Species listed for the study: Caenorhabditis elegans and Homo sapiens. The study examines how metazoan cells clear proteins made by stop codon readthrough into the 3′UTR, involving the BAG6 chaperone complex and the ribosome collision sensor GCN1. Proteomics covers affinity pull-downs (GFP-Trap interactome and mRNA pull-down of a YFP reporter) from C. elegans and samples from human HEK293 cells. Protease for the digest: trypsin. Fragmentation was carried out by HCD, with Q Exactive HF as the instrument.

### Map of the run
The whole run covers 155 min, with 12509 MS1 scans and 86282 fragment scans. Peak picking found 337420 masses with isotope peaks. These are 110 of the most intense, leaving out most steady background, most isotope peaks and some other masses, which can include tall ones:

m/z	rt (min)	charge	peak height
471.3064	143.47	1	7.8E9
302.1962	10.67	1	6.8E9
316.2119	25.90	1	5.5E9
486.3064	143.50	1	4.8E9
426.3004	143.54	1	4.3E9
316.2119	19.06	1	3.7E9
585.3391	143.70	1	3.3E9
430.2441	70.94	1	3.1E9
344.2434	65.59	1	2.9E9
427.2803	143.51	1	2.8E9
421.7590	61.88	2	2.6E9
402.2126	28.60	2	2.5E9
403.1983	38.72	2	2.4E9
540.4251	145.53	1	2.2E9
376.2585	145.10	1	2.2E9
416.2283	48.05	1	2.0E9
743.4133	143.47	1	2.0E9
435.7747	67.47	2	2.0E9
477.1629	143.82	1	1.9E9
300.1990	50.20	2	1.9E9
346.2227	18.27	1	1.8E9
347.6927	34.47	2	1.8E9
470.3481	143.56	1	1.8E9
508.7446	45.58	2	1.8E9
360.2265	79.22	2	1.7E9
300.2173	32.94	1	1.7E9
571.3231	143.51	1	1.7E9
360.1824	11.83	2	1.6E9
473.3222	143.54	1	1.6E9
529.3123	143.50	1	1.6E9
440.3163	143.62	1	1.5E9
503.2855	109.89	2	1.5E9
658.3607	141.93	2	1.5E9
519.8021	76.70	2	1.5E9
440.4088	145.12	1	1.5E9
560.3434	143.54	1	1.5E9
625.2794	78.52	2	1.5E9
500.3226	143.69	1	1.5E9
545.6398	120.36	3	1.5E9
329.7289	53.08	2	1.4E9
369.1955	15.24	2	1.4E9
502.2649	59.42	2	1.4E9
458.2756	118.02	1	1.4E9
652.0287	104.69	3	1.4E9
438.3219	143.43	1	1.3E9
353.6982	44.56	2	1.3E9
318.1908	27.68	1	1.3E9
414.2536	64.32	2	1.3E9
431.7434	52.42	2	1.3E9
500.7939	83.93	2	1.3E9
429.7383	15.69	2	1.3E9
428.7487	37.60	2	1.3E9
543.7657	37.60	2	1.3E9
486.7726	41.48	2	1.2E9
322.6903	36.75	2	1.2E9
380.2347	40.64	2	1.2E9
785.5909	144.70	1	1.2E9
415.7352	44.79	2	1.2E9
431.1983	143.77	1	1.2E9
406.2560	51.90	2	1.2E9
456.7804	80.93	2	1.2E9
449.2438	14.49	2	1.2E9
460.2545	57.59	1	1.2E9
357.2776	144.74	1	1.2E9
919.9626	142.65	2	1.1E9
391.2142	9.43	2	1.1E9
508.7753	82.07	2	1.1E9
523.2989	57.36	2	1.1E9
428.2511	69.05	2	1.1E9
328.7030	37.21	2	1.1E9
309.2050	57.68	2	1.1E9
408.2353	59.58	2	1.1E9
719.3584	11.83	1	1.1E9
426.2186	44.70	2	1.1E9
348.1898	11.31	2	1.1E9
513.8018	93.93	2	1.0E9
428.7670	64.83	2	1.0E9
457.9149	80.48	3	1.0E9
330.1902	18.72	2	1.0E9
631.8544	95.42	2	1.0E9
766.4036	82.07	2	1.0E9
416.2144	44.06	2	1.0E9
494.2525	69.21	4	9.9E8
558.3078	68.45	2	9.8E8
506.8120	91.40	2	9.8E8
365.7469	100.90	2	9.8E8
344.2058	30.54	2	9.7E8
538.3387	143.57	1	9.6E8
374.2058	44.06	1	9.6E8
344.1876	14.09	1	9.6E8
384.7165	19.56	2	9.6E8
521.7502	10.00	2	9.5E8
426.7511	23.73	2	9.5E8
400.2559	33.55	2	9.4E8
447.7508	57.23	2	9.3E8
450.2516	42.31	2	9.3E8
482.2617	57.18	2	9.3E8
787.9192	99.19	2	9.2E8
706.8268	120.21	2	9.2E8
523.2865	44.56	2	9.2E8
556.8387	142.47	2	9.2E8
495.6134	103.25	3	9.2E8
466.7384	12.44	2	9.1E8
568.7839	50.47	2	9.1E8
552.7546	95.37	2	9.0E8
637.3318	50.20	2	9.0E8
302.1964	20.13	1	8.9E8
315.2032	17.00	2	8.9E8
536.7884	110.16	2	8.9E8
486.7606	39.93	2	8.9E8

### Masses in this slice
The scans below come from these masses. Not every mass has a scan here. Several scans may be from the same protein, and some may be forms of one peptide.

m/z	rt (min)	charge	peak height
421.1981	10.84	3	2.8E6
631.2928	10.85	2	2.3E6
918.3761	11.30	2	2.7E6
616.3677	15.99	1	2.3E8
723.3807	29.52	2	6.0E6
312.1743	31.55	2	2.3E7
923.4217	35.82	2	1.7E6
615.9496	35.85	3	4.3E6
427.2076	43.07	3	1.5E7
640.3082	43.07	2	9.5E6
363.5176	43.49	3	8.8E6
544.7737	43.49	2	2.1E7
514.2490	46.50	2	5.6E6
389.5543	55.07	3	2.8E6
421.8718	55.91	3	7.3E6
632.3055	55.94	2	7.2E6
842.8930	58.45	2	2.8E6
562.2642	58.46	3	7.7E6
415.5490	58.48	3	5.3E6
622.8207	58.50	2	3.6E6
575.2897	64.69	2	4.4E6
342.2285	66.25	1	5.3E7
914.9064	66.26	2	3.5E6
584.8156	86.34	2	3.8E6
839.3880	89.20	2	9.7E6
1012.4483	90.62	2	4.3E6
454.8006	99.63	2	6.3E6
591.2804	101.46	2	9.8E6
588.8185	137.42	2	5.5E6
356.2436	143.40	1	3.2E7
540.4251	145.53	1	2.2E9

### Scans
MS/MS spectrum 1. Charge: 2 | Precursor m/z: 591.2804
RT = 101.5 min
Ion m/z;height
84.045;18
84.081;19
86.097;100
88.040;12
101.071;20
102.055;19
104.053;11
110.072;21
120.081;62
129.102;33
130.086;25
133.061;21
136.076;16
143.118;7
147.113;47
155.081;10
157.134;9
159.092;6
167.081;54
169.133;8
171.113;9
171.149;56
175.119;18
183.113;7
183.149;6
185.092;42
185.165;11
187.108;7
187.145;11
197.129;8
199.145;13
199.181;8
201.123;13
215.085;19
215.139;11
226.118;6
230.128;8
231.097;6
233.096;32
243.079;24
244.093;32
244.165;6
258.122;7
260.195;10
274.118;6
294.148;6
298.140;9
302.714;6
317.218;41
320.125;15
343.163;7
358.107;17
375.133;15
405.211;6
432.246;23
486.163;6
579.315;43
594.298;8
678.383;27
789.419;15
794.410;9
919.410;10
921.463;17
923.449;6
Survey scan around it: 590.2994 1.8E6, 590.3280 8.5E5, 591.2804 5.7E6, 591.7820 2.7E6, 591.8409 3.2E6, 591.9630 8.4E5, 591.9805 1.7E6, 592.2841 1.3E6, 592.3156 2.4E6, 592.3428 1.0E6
Marked peaks:
immonium L/I	86.097
immonium F	120.081
y1	147.113
y5	579.315
y3	317.218
y1-H2O	129.102
internal DQ	244.093
a2	233.096
y6	678.383
y1-NH3	130.086
b2-H2O	243.079
y4	432.246
immonium Q	101.071
a1	102.055
immonium K-NH3	84.081
immonium E-H2O	84.045
b3-H2O	358.107
y8	921.463
y7-NH3	789.419
internal FDG	320.125
internal MDQ	375.133
immonium D	88.040
immonium M	104.053
y2	260.195
internal GL	171.113
internal GL-CO	143.118
internal DQV	343.163
b4-H2O	486.163
First choice: EMDQVFDGLK
Reliability: 99%

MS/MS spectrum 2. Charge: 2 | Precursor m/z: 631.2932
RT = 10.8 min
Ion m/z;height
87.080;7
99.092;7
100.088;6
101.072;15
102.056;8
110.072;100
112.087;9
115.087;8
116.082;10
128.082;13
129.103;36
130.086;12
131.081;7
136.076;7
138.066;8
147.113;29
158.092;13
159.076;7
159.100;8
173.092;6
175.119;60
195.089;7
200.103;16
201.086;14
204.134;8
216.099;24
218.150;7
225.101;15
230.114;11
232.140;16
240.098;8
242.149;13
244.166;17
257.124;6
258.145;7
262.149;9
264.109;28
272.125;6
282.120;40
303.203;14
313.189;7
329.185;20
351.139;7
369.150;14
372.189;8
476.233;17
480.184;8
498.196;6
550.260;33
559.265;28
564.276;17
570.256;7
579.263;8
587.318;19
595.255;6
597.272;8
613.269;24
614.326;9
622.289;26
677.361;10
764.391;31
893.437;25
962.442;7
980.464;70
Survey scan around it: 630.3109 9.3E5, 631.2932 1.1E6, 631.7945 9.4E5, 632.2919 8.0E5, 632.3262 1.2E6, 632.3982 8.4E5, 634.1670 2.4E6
Marked peaks:
immonium H	110.072
y9	980.464
y1	175.119
b3	282.120
y10-H2O++	550.260
y7	764.391
y10++	559.265
b3-H2O	264.109
parent-H2O++	622.289
y8	893.437
internal NT	216.099
y5	564.276
b4	369.150
y1-NH3	158.092
y6	677.361
y2	262.149
immonium R-NH3	112.087
immonium E	102.056
b5-H2O	480.184
y11-NH3++	579.263
b4-H2O	351.139
y9-H2O	962.442
internal GH	195.089
b5	498.196
First choice: SGHSESLSNTSR
Reliability: 99%

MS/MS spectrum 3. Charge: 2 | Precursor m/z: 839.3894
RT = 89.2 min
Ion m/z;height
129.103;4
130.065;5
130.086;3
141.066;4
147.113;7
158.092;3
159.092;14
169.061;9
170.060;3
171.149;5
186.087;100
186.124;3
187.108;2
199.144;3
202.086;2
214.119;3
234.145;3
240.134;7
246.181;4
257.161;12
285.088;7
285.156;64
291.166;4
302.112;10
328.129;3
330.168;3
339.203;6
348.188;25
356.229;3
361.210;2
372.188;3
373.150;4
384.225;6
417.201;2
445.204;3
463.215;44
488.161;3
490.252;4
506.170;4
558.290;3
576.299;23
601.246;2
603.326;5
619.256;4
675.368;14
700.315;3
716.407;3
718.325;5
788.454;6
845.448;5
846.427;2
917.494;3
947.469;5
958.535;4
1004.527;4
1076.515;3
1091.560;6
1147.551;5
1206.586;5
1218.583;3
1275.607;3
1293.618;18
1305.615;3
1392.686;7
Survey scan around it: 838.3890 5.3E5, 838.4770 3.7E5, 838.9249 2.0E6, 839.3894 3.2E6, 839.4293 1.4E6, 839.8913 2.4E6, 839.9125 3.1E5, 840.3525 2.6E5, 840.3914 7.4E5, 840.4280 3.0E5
Marked peaks:
immonium W	159.092
b2	302.112
y1	147.113
y5	603.326
y10	1147.551
y8	947.469
y2	246.181
b3	373.150
y1-H2O	129.103
y4	490.252
y9	1076.515
y1-NH3	130.086
y11	1218.583
y12	1305.615
y7	846.427
y3	361.210
First choice: WDASAAETENIEDVK
Reliability: 90%

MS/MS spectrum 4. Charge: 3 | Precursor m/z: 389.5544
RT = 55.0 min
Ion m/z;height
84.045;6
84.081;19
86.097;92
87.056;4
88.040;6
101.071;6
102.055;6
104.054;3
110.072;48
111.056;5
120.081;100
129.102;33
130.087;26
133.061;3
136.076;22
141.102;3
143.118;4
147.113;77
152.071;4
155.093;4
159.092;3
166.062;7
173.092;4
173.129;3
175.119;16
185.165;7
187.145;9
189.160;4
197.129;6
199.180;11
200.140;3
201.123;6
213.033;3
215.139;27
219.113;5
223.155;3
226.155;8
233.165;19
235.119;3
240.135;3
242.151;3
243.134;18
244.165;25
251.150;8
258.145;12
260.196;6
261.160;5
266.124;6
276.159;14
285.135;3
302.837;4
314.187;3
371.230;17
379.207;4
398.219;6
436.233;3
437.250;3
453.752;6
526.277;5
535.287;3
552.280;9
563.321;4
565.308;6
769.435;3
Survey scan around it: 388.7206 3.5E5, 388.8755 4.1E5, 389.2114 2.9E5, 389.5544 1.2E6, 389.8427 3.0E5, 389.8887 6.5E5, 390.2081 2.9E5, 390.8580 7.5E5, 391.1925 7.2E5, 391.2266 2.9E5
Marked peaks:
immonium F	120.081
immonium L/I	86.097
y1	147.113
immonium H	110.072
y1-H2O	129.102
y1-NH3	130.087
y2	244.165
immonium K-NH3	84.081
a2	233.165
internal IH	251.150
y2-H2O	226.155
internal HQ	266.124
b3	398.219
immonium Q-NH3	84.045
y7++	453.752
immonium Q	101.071
b4	526.277
b2	261.160
internal IHQ	379.207
y7+++	302.837
internal QL	242.151
internal HP	235.119
y6	769.435
internal IH-CO	223.155
internal FH	285.135
First choice: FIHQLFHPK
Reliability: 98%

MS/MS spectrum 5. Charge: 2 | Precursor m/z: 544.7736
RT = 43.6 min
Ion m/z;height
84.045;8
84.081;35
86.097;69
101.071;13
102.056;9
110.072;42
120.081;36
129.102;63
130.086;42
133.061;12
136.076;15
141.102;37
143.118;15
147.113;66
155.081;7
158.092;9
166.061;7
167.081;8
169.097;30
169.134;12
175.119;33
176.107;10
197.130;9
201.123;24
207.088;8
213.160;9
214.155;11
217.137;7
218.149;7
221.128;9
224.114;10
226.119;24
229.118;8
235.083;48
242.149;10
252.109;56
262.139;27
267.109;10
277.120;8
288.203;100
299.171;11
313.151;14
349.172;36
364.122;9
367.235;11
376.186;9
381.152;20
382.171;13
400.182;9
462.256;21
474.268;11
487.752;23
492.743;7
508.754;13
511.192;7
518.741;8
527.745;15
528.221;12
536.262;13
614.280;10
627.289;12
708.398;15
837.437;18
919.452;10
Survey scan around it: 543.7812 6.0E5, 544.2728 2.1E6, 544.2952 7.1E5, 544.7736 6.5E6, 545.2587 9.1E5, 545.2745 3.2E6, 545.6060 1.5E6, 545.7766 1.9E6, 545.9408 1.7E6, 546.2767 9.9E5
Marked peaks:
immonium L/I	86.097
y1	147.113
y1-H2O	129.102
b2	252.109
b2-NH3	235.083
y1-NH3	130.086
immonium H	110.072
immonium F	120.081
y3	349.172
immonium K-NH3	84.081
y2	262.139
internal LS	201.123
y8++	487.752
y4	462.256
b3	381.152
y7	837.437
y6	708.398
parent-NH3++	536.262
b5	627.289
b4	528.221
a2	224.114
internal HE	267.109
immonium E	102.056
internal VL	213.160
b3-NH3	364.122
internal EFV	376.186
internal EF	277.120
immonium E-H2O	84.045
b4-NH3	511.192
First choice: NHEFVLSDK
Reliability: 99%

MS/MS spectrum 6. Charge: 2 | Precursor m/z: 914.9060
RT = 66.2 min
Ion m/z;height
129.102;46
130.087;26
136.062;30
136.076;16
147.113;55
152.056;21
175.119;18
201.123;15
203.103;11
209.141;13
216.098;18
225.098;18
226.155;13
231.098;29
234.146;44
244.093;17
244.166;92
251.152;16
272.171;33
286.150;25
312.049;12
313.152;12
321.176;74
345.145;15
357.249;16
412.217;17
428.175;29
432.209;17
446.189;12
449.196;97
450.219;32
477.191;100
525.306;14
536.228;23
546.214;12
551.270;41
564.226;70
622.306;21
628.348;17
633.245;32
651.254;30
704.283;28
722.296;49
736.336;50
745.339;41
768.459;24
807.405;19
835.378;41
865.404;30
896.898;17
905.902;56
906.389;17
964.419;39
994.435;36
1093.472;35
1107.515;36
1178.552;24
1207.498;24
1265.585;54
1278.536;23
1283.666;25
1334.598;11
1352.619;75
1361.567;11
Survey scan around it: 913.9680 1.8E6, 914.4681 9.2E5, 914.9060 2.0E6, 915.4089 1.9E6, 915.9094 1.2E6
Marked peaks:
b4	477.191
a4	449.196
y13	1352.619
y3	321.176
b5	564.226
parent-H2O++	905.902
y1	147.113
y12	1265.585
y7	736.336
b7	722.296
y1-H2O	129.102
y2	234.146
y14++	745.339
b8	835.378
y5	551.270
b9	964.419
y9	994.435
y10	1107.515
b10	1093.472
y4	450.219
b6-H2O	633.245
b6	651.254
y8	865.404
internal TE	231.098
b7-H2O	704.283
y1-NH3	130.087
b11	1207.498
y11	1178.552
a5	536.228
b12	1278.536
y6	622.306
internal HS	225.098
internal EN-CO	216.098
internal EN	244.093
parent-NH3++	906.389
y4-H2O	432.209
b5-H2O	546.214
y13-H2O	1334.598
b13-H2O	1361.567
internal TE-CO	203.103
First choice: C(+39.99)PVHSSALEENATESSK
Reliability: 70%
Other contenders: anything else, 30%

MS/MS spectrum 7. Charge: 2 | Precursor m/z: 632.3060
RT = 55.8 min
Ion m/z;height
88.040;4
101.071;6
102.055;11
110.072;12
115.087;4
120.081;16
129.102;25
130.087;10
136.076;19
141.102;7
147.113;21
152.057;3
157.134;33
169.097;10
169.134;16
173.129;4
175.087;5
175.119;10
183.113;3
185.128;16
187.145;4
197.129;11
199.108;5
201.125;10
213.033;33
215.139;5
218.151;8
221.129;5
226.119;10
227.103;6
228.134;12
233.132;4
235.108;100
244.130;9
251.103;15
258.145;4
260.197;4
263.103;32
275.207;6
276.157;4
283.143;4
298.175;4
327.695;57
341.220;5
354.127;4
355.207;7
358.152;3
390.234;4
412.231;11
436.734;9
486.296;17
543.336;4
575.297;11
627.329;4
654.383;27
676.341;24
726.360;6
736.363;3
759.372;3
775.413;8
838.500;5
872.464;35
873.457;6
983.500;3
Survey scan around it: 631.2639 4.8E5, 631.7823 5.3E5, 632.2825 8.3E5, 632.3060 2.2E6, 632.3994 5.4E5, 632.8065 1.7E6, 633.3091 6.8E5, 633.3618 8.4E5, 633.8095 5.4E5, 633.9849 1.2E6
Marked peaks:
a2	235.108
y8	872.464
b2	263.103
y1-H2O	129.102
y6	676.341
y1	147.113
immonium Y	136.076
internal PV-CO	169.134
immonium F	120.081
immonium H	110.072
immonium E	102.055
y5	575.297
y4	412.231
internal PV	197.129
y1-NH3	130.087
y2-NH3	201.125
y8++	436.734
y2	218.151
y7	775.413
y3	355.207
internal EP	227.103
internal EP-CO	199.108
a1	88.040
internal PVT	298.175
internal YGH	358.152
y9-H2O	983.500
First choice: DFEPVTYGHAK
Reliability: 99%

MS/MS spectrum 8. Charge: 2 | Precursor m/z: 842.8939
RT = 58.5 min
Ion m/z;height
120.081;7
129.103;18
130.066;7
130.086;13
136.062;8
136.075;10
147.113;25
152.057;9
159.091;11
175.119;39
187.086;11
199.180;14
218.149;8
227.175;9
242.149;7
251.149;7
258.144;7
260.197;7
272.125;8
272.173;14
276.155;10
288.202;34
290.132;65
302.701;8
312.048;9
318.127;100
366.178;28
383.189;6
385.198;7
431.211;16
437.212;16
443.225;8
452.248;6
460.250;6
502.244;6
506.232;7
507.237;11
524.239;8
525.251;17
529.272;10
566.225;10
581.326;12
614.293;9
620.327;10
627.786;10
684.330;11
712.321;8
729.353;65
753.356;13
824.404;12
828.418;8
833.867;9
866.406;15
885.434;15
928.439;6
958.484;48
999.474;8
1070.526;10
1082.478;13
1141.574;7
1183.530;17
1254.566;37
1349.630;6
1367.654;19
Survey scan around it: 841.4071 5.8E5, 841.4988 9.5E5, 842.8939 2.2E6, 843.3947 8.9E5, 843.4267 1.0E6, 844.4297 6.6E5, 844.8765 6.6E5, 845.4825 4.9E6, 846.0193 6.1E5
Marked peaks:
b2	318.127
a2	290.132
y7	729.353
y12	1254.566
y1	147.113
y13	1367.654
y1-H2O	129.103
y11	1183.530
b3	431.211
y8	866.406
y10	1082.478
y1-NH3	130.086
immonium W	159.091
y13++	684.330
y12++	627.786
y6-H2O	614.293
y2	218.149
y7-NH3	712.321
y4-NH3	443.225
b4	502.244
y13-H2O	1349.630
y4	460.250
First choice: MWIATSEHPGDQNAK
Reliability: 99%

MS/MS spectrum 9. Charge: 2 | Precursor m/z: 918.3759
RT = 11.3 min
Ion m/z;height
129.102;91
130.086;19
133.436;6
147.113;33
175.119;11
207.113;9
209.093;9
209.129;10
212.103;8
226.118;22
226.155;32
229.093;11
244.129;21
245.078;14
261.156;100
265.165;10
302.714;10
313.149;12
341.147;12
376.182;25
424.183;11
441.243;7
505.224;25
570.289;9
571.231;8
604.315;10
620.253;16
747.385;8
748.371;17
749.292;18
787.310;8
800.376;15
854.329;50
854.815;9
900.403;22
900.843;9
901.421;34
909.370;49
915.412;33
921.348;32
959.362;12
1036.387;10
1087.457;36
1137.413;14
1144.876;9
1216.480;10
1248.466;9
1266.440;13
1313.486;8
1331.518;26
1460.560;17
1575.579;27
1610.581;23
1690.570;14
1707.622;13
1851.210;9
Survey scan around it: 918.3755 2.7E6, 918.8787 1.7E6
Marked peaks:
y2	261.156
y1-H2O	129.102
y16++	854.329
parent-H2O++	909.370
b11	1087.457
b9	915.412
y1	147.113
y8	921.348
b2	226.155
b15	1575.579
b13	1331.518
y4	505.224
y3	376.182
y15	1610.581
y2-NH3	244.129
y1-NH3	130.086
y6	749.292
b14	1460.560
y5	620.253
b8	800.376
internal DE	245.078
y10	1137.413
y16	1707.622
y11	1266.440
internal PGGT	313.149
b2-NH3	209.129
b12	1216.480
b3-H2O	265.165
y9	1036.387
b6	570.289
y11-H2O	1248.466
internal PGGTEE	571.231
internal PGG	212.103
b5	441.243
First choice: KPGGTEETDGDEDEDNK
Reliability: 99%

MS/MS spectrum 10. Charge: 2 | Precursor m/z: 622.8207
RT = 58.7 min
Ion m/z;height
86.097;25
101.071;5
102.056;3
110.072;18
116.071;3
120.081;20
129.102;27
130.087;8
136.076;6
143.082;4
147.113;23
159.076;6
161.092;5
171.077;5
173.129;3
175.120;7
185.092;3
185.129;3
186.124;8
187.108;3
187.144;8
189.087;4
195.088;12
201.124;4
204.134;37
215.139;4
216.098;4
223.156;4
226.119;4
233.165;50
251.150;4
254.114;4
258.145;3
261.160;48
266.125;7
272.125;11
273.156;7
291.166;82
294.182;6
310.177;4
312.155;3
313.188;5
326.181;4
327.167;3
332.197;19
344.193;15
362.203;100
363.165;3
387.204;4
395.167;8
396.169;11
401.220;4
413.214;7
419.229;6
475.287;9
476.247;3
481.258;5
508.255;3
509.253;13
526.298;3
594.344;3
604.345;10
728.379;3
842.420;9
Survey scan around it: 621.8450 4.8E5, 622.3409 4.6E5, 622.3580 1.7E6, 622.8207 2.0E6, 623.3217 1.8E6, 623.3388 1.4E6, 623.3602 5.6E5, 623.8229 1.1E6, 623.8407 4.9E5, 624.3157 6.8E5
Marked peaks:
y1-H2O	129.102
immonium L/I	86.097
y1	147.113
immonium H	110.072
b3-H2O	272.125
y7	842.420
y1-NH3	130.087
y3	413.214
b2-H2O	171.077
a2	161.092
b2	189.087
immonium E	102.056
y6	728.379
y2-H2O	258.145
y4	526.298
First choice: STTINAMLHEK
Reliability: 99%

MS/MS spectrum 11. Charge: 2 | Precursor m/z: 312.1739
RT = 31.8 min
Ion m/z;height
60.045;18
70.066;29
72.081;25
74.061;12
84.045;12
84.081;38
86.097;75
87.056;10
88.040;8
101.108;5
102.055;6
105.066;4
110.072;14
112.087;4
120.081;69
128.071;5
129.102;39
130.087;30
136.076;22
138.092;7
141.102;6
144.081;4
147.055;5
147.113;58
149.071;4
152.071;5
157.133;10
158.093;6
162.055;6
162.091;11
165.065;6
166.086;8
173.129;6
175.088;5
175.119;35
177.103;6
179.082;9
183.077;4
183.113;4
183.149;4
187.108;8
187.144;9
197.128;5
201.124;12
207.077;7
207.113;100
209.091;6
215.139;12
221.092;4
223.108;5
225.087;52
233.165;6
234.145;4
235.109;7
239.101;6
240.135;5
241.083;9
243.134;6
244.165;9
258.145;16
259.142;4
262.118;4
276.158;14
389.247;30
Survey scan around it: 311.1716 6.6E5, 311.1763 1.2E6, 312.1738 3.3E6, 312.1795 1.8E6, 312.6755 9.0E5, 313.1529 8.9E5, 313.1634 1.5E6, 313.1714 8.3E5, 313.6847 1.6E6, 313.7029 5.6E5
Marked peaks: none
First choice: unassigned

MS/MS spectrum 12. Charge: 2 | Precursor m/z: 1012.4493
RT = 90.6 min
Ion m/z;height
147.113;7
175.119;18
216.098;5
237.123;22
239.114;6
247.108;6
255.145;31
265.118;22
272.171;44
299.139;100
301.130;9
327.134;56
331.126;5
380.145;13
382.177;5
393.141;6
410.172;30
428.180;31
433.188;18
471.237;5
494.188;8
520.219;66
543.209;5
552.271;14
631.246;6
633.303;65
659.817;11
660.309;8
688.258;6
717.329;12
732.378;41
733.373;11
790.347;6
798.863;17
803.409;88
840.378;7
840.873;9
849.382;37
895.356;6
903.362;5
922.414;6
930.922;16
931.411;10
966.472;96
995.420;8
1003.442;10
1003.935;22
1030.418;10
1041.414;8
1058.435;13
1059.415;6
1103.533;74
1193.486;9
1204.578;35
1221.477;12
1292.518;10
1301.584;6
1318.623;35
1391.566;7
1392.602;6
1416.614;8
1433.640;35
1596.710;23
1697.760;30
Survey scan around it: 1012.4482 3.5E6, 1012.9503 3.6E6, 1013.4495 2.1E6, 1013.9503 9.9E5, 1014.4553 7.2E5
Marked peaks: none
First choice: none found

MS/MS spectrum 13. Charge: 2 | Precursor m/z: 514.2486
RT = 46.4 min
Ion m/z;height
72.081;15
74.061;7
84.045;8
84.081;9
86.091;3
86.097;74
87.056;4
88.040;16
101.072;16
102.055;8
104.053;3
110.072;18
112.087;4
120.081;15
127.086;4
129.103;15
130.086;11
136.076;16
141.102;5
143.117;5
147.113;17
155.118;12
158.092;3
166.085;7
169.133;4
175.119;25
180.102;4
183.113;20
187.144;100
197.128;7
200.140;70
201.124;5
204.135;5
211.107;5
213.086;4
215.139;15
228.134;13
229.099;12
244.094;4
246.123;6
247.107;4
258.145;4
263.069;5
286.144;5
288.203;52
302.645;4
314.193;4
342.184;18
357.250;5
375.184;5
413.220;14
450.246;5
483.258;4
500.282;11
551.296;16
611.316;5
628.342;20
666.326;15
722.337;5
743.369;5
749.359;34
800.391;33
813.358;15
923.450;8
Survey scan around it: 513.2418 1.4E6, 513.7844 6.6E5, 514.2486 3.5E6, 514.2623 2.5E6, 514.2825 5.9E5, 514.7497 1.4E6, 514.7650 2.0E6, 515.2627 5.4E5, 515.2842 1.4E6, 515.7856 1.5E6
Marked peaks:
a2	187.144
immonium L/I	86.097
y6-CH4SO	749.359
y1	175.119
immonium Q	101.072
y4	551.296
immonium D	88.040
y5	666.326
immonium F	120.081
b2	215.139
y6	813.358
immonium Q-NH3	84.045
a1	74.061
b2-H2O	197.128
y3	450.246
immonium R-NH3	112.087
immonium M	104.053
y1-NH3	158.092
First choice: TIM(+15.99)DTFQR
Reliability: 99%

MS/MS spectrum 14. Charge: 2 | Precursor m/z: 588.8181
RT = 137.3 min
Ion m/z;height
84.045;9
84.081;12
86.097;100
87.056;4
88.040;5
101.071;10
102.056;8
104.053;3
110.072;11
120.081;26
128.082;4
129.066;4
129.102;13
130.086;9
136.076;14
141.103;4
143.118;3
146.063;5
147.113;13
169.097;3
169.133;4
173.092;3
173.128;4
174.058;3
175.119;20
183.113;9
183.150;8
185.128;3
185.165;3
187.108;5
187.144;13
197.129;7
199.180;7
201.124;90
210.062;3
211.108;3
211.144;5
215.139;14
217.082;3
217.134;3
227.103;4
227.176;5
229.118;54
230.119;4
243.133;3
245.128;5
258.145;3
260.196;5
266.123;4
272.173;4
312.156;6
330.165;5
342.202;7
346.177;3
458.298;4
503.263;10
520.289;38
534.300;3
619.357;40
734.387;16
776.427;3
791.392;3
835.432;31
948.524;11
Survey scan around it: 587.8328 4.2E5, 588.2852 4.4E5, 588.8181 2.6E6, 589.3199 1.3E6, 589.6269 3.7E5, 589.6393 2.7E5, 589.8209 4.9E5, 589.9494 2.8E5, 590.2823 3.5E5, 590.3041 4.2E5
Marked peaks:
immonium L/I	86.097
a2	201.124
b2	229.118
y5	619.357
y4	520.289
y7	835.432
immonium F	120.081
y1	175.119
y6	734.387
internal LT	215.139
internal LT-CO	187.144
y8	948.524
y4-NH3	503.263
internal VP	197.129
internal LL-CO	199.180
b3	342.202
internal DVP	312.156
a1	88.040
internal PF	245.128
internal LTD	330.165
internal LL	227.176
internal VP-CO	169.133
internal TD	217.082
internal PF-CO	217.134
b2-H2O	211.108
internal PFT	346.177
First choice: DLLTDVPFTR
Reliability: 99%

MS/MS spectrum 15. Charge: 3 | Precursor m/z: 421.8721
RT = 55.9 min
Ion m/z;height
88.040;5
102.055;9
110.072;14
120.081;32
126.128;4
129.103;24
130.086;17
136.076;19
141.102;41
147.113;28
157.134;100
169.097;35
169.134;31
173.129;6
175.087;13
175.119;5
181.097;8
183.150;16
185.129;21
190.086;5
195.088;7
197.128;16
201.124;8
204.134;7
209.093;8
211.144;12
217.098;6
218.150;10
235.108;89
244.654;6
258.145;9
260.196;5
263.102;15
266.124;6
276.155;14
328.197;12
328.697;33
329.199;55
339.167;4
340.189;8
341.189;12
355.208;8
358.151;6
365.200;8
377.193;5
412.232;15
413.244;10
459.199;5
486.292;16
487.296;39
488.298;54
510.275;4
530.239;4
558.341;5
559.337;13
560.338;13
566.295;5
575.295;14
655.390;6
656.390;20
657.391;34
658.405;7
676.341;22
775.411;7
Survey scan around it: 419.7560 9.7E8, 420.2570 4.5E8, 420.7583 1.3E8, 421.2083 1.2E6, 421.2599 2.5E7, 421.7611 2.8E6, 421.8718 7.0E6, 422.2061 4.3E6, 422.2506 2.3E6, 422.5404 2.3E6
Same neutral mass as scan 7, at another charge and at about the same time. The peaks in common include that scan's b2, y1, y2, y3, y4, y5, y6 and y7.
Marked peaks:
a2	235.108
immonium F	120.081
y1	147.113
y1-H2O	129.103
y6	676.341
immonium Y	136.076
y1-NH3	130.086
y4	412.232
b2	263.102
immonium H	110.072
y5	575.295
y2	218.150
immonium E	102.055
y2-NH3	201.124
y3	355.208
y7	775.411
internal YGH	358.151
internal GHA	266.124
a1	88.040
internal TYGH	459.199
First choice: DFEPVTYGHAK
Reliability: 99%

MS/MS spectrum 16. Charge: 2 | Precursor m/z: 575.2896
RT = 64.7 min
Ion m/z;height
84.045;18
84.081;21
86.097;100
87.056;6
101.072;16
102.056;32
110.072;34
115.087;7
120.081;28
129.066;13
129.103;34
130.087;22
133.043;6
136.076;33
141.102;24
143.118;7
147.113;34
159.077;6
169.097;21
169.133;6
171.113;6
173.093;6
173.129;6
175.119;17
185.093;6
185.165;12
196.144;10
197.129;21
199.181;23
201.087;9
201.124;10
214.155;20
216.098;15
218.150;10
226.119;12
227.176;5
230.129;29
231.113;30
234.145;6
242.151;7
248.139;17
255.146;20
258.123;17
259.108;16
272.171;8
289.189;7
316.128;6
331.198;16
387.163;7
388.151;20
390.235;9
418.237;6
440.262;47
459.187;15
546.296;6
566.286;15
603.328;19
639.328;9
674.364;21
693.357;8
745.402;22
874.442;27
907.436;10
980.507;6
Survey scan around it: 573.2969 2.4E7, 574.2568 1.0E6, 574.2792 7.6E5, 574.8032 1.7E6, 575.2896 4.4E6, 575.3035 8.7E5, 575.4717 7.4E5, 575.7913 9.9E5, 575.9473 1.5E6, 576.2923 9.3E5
Marked peaks:
y4	440.262
immonium Y	136.076
immonium E	102.056
immonium F	120.081
y8	874.442
y7	745.402
y6	674.364
y2-NH3	255.146
b3-NH3	388.151
y5	603.328
immonium E-H2O	84.045
y1	175.119
a2	248.139
b2-H2O	258.123
b2-NH3	259.108
a1	101.072
b4-NH3	459.187
parent-H2O++	566.286
y2	272.171
b3-H2O	387.163
First choice: QFEAAYPAPR
Reliability: 99%

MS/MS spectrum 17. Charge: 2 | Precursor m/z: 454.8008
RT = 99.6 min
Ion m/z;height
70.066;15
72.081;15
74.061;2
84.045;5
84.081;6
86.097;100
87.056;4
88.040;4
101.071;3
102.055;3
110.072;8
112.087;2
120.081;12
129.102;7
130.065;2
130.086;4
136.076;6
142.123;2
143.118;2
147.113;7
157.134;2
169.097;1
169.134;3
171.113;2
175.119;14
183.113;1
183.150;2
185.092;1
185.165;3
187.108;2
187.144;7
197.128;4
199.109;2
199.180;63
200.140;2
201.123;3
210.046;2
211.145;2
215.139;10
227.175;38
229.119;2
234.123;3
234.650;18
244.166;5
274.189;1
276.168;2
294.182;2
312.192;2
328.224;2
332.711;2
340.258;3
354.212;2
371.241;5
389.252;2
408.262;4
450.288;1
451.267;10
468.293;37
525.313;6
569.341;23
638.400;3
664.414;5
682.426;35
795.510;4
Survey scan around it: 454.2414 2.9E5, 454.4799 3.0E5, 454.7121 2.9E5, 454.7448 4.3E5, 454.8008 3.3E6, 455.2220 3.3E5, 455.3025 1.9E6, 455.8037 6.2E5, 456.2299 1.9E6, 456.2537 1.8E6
Marked peaks:
immonium L/I	86.097
a2	199.180
b2	227.175
y4	468.293
y6	682.426
y5	569.341
y4++	234.650
immonium V	72.081
immonium P	70.066
y1	175.119
y4-NH3	451.267
internal LT	215.139
internal LT-CO	187.144
y3	371.241
y6-H2O	664.414
internal PV	197.128
y7	795.510
internal PV-CO	169.134
b3	340.258
y3-NH3	354.212
immonium T	74.061
y5-H2O++	276.168
immonium R-NH3	112.087
y7-H2O++	389.252
internal PPV	294.182
y6-H2O++	332.711
internal LTP	312.192
internal TP	199.109
internal LLT	328.224
internal TP-CO	171.113
y2	274.189
First choice: LLLTPPVR
Reliability: 99%

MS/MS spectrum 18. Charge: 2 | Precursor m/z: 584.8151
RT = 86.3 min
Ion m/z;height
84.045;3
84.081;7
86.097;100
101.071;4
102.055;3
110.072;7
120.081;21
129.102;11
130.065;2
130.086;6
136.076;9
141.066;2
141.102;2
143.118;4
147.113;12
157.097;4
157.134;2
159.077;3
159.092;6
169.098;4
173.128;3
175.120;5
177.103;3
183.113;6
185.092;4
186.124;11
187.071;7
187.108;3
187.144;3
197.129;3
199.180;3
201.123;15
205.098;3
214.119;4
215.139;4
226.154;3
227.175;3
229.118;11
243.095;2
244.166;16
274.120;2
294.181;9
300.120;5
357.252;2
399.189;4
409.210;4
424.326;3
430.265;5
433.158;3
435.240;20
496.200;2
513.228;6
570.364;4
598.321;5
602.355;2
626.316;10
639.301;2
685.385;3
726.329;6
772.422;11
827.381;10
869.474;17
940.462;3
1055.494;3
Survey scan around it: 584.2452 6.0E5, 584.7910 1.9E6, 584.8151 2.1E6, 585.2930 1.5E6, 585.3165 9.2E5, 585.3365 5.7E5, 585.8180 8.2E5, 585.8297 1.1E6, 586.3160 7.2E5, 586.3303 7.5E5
Marked peaks:
immonium L/I	86.097
y8++	435.240
y8	869.474
y2	244.166
y1	147.113
internal VN-CO	186.124
y1-H2O	129.102
y7	772.422
internal PSDVNL	626.316
immonium K-NH3	84.081
b2	187.071
y1-NH3	130.086
internal PSDVN	513.228
internal PSD	300.120
internal PS	185.092
internal VN	214.119
internal PS-CO	157.097
y5	570.364
internal PSDV	399.189
a2	159.077
y6	685.385
y2-H2O	226.154
y3	357.252
First choice: ADIPSDVNLPK
Reliability: 99%
Likely co-fragmented peptide: LDITSTEDFK/2 at m/z 584.79, with b2 229.118, y2 294.181, y3 409.210, y5 639.301, y6 726.329, y7 827.381, y8 940.462, y9 1055.494

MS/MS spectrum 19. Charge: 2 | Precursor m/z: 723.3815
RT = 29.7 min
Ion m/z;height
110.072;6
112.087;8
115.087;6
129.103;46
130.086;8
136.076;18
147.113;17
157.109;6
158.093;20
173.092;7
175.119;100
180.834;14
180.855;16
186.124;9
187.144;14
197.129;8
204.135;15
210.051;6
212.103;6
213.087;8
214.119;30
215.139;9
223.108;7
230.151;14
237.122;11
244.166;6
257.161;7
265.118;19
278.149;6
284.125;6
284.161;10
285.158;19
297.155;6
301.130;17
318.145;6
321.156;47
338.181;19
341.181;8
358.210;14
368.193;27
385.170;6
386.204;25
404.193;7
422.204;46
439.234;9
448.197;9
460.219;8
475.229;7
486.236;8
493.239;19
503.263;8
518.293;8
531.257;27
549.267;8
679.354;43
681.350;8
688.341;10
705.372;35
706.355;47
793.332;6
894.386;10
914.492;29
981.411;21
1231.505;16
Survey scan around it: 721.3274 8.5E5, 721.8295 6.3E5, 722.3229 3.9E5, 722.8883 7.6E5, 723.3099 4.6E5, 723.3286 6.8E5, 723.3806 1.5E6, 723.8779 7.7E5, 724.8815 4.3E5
Marked peaks:
y1-H2O	129.103
y10	914.492
y1	147.113
y2	204.135
y2-H2O	186.124
b2-H2O	213.087
y6	518.293
y1-NH3	130.086
b4-H2O	385.170
b3-H2O	284.125
First choice: ETATKPEAVGTGVGK with an M+1 precursor
Reliability: 80%
Other contenders: anything else, 20%

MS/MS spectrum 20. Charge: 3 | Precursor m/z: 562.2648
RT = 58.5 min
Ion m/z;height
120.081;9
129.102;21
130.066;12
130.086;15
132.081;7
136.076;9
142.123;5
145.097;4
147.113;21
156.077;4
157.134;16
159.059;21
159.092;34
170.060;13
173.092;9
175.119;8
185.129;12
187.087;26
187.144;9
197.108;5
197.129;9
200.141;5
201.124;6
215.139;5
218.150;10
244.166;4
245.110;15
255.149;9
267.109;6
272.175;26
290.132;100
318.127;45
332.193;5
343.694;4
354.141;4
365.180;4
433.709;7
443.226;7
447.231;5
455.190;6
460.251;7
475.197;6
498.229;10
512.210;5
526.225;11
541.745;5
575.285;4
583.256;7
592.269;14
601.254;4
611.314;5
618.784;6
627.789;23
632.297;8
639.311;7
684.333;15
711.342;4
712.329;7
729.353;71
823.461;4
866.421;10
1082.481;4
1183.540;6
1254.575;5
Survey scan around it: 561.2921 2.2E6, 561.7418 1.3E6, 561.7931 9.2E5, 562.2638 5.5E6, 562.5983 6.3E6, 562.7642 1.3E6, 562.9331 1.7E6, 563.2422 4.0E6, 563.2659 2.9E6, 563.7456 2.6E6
Same neutral mass as scan 8, in a different charge state and at about the same time. Recurring here: that scan's y4, y7, y8, y10, y11, y12, y12++ and y13++.
Marked peaks:
a2	290.132
y7	729.353
b2	318.127
immonium W	159.092
y12++	627.789
y1	147.113
y1-H2O	129.102
internal IA-CO	157.134
y13++	684.333
y1-NH3	130.086
y11++	592.269
internal IA	185.129
y2	218.150
y9++	498.229
y8	866.421
internal AT	173.092
y6	632.297
y4	460.251
y8++	433.709
y11-H2O++	583.256
y4-NH3	443.226
y7-NH3	712.329
internal TSEH	455.190
y11	1183.540
y12-H2O++	618.784
y2-NH3	201.124
internal EH	267.109
y10++	541.745
y2-H2O	200.141
internal PGDQN	512.210
y3	332.193
y12	1254.575
y7++	365.180
internal AT-CO	145.097
y7-H2O	711.342
internal SEH	354.141
y10	1082.481
y5	575.285
First choice: MWIATSEHPGDQNAK
Reliability: 99%

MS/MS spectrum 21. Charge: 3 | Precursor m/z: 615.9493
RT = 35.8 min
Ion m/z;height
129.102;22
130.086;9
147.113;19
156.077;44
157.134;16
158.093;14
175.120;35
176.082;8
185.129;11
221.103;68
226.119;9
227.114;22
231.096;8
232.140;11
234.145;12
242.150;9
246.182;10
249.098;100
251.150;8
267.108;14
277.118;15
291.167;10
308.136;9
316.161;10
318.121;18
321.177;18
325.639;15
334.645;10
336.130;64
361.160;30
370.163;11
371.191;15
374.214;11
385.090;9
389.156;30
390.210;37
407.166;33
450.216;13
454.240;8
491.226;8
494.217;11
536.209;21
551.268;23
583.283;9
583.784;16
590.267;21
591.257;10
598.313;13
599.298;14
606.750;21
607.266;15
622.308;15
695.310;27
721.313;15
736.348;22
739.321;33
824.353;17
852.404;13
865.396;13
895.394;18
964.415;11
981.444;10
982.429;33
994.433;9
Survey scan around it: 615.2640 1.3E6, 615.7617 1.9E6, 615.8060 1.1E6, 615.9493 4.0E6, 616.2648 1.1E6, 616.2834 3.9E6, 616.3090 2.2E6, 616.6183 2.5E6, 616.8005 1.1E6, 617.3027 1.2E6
Marked peaks:
b7	739.321
b7-H2O++	361.160
y5	551.268
y1-H2O	129.102
y7	736.348
y1	147.113
y3	321.177
b7-H2O	721.313
b6-H2O++	325.639
y6	622.308
y4	450.216
y8	865.396
b8	852.404
y2	234.145
b4	494.217
b7++	370.163
b9	981.444
b6++	334.645
y9	994.433
y1-NH3	130.086
b9++	491.226
First choice: C(+57.02)PVHSSALEENATESSK
Reliability: 99%

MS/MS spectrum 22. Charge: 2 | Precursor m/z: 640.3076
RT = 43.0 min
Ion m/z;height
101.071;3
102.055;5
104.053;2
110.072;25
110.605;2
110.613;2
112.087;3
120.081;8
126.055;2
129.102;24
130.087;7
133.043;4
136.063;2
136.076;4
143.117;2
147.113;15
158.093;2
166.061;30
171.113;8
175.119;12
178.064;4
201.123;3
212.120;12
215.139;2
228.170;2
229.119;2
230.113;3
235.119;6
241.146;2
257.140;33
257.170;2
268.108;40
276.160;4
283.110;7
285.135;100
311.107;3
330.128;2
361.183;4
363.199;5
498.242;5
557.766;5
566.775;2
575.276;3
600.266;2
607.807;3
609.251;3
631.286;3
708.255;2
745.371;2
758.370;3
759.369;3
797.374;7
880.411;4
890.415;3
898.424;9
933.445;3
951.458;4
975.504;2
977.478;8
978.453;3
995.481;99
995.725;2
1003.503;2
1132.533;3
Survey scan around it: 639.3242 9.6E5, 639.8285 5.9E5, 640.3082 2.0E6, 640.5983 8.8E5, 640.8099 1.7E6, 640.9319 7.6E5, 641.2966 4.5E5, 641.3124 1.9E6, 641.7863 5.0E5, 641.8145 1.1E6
Marked peaks:
b2	285.135
y9	995.481
a2	257.140
immonium H	110.072
y1	175.119
y8	898.424
y9-H2O	977.478
immonium F	120.081
y7	797.374
internal HP	235.119
y3	363.199
y10-H2O++	557.766
y9++	498.242
immonium E	102.055
y8-H2O	880.411
y9-NH3	978.453
immonium R-NH3	112.087
y10	1132.533
y1-NH3	158.093
y10++	566.775
First choice: FHPTGTFESTR
Reliability: 99%

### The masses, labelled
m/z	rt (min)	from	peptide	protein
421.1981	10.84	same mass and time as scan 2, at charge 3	SGHSESLSNTSR	pezo-1
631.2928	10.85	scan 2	SGHSESLSNTSR	pezo-1
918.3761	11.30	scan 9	KPGGTEETDGDEDEDNK	pezo-1
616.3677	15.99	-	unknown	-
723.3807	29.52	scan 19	ETATKPEAVGTGVGK with an M+1 precursor (uncertain)	cyn-4, if the peptide is right
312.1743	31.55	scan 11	unknown	-
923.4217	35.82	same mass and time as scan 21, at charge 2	C(+57.02)PVHSSALEENATESSK	odr-4
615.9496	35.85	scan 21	C(+57.02)PVHSSALEENATESSK	odr-4
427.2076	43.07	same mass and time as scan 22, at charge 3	FHPTGTFESTR	pezo-1
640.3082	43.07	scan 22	FHPTGTFESTR	pezo-1
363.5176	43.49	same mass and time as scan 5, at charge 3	NHEFVLSDK	odr-4
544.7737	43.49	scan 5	NHEFVLSDK	odr-4
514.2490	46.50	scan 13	TIM(+15.99)DTFQR	fzo-1
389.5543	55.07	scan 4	FIHQLFHPK	pezo-1
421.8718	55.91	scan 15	DFEPVTYGHAK	pezo-1
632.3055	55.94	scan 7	DFEPVTYGHAK	pezo-1
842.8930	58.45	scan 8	MWIATSEHPGDQNAK	pezo-1
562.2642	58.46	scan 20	MWIATSEHPGDQNAK	pezo-1
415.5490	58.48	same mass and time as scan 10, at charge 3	STTINAMLHEK	fzo-1
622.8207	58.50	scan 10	STTINAMLHEK	fzo-1
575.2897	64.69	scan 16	QFEAAYPAPR	pezo-1
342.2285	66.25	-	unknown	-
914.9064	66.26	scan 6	C(+39.99)PVHSSALEENATESSK (uncertain)	odr-4, if the peptide is right
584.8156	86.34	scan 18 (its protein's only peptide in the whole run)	ADIPSDVNLPK	npp-27 (rests on one peptide)
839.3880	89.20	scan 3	WDASAAETENIEDVK	fzo-1
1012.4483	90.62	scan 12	unknown	-
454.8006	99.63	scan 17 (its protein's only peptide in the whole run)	LLLTPPVR	unc-84 (rests on one peptide)
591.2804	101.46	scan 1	EMDQVFDGLK	fzo-1
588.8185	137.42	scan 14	DLLTDVPFTR	cyn-4
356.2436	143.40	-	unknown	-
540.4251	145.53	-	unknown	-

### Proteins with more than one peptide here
- Scans 1, 3, 10 and 13: 4 peptides of Transmembrane GTPase fzo-1 (fzo-1, Q23424). These scans cover residues 91-98, 114-124, 272-286 and 704-713 of its 774 residues.
- Scans 2, 4, 7, 8, 9, 15, 16, 20 and 22: 7 peptides of Piezo-type mechanosensitive ion channel component 1 (pezo-1, A0A061ACU2). These scans cover residues 111-121, 1388-1398, 1483-1499, 1548-1559, 1816-1824, 2024-2033 and 2304-2318 of its 2442 residues.
- Scans 5 and 21: 2 peptides of Odorant response abnormal protein 4 (odr-4, Q8I7F8). These scans cover residues 50-58 and 85-101 of its 475 residues. Scan 6 may belong here too.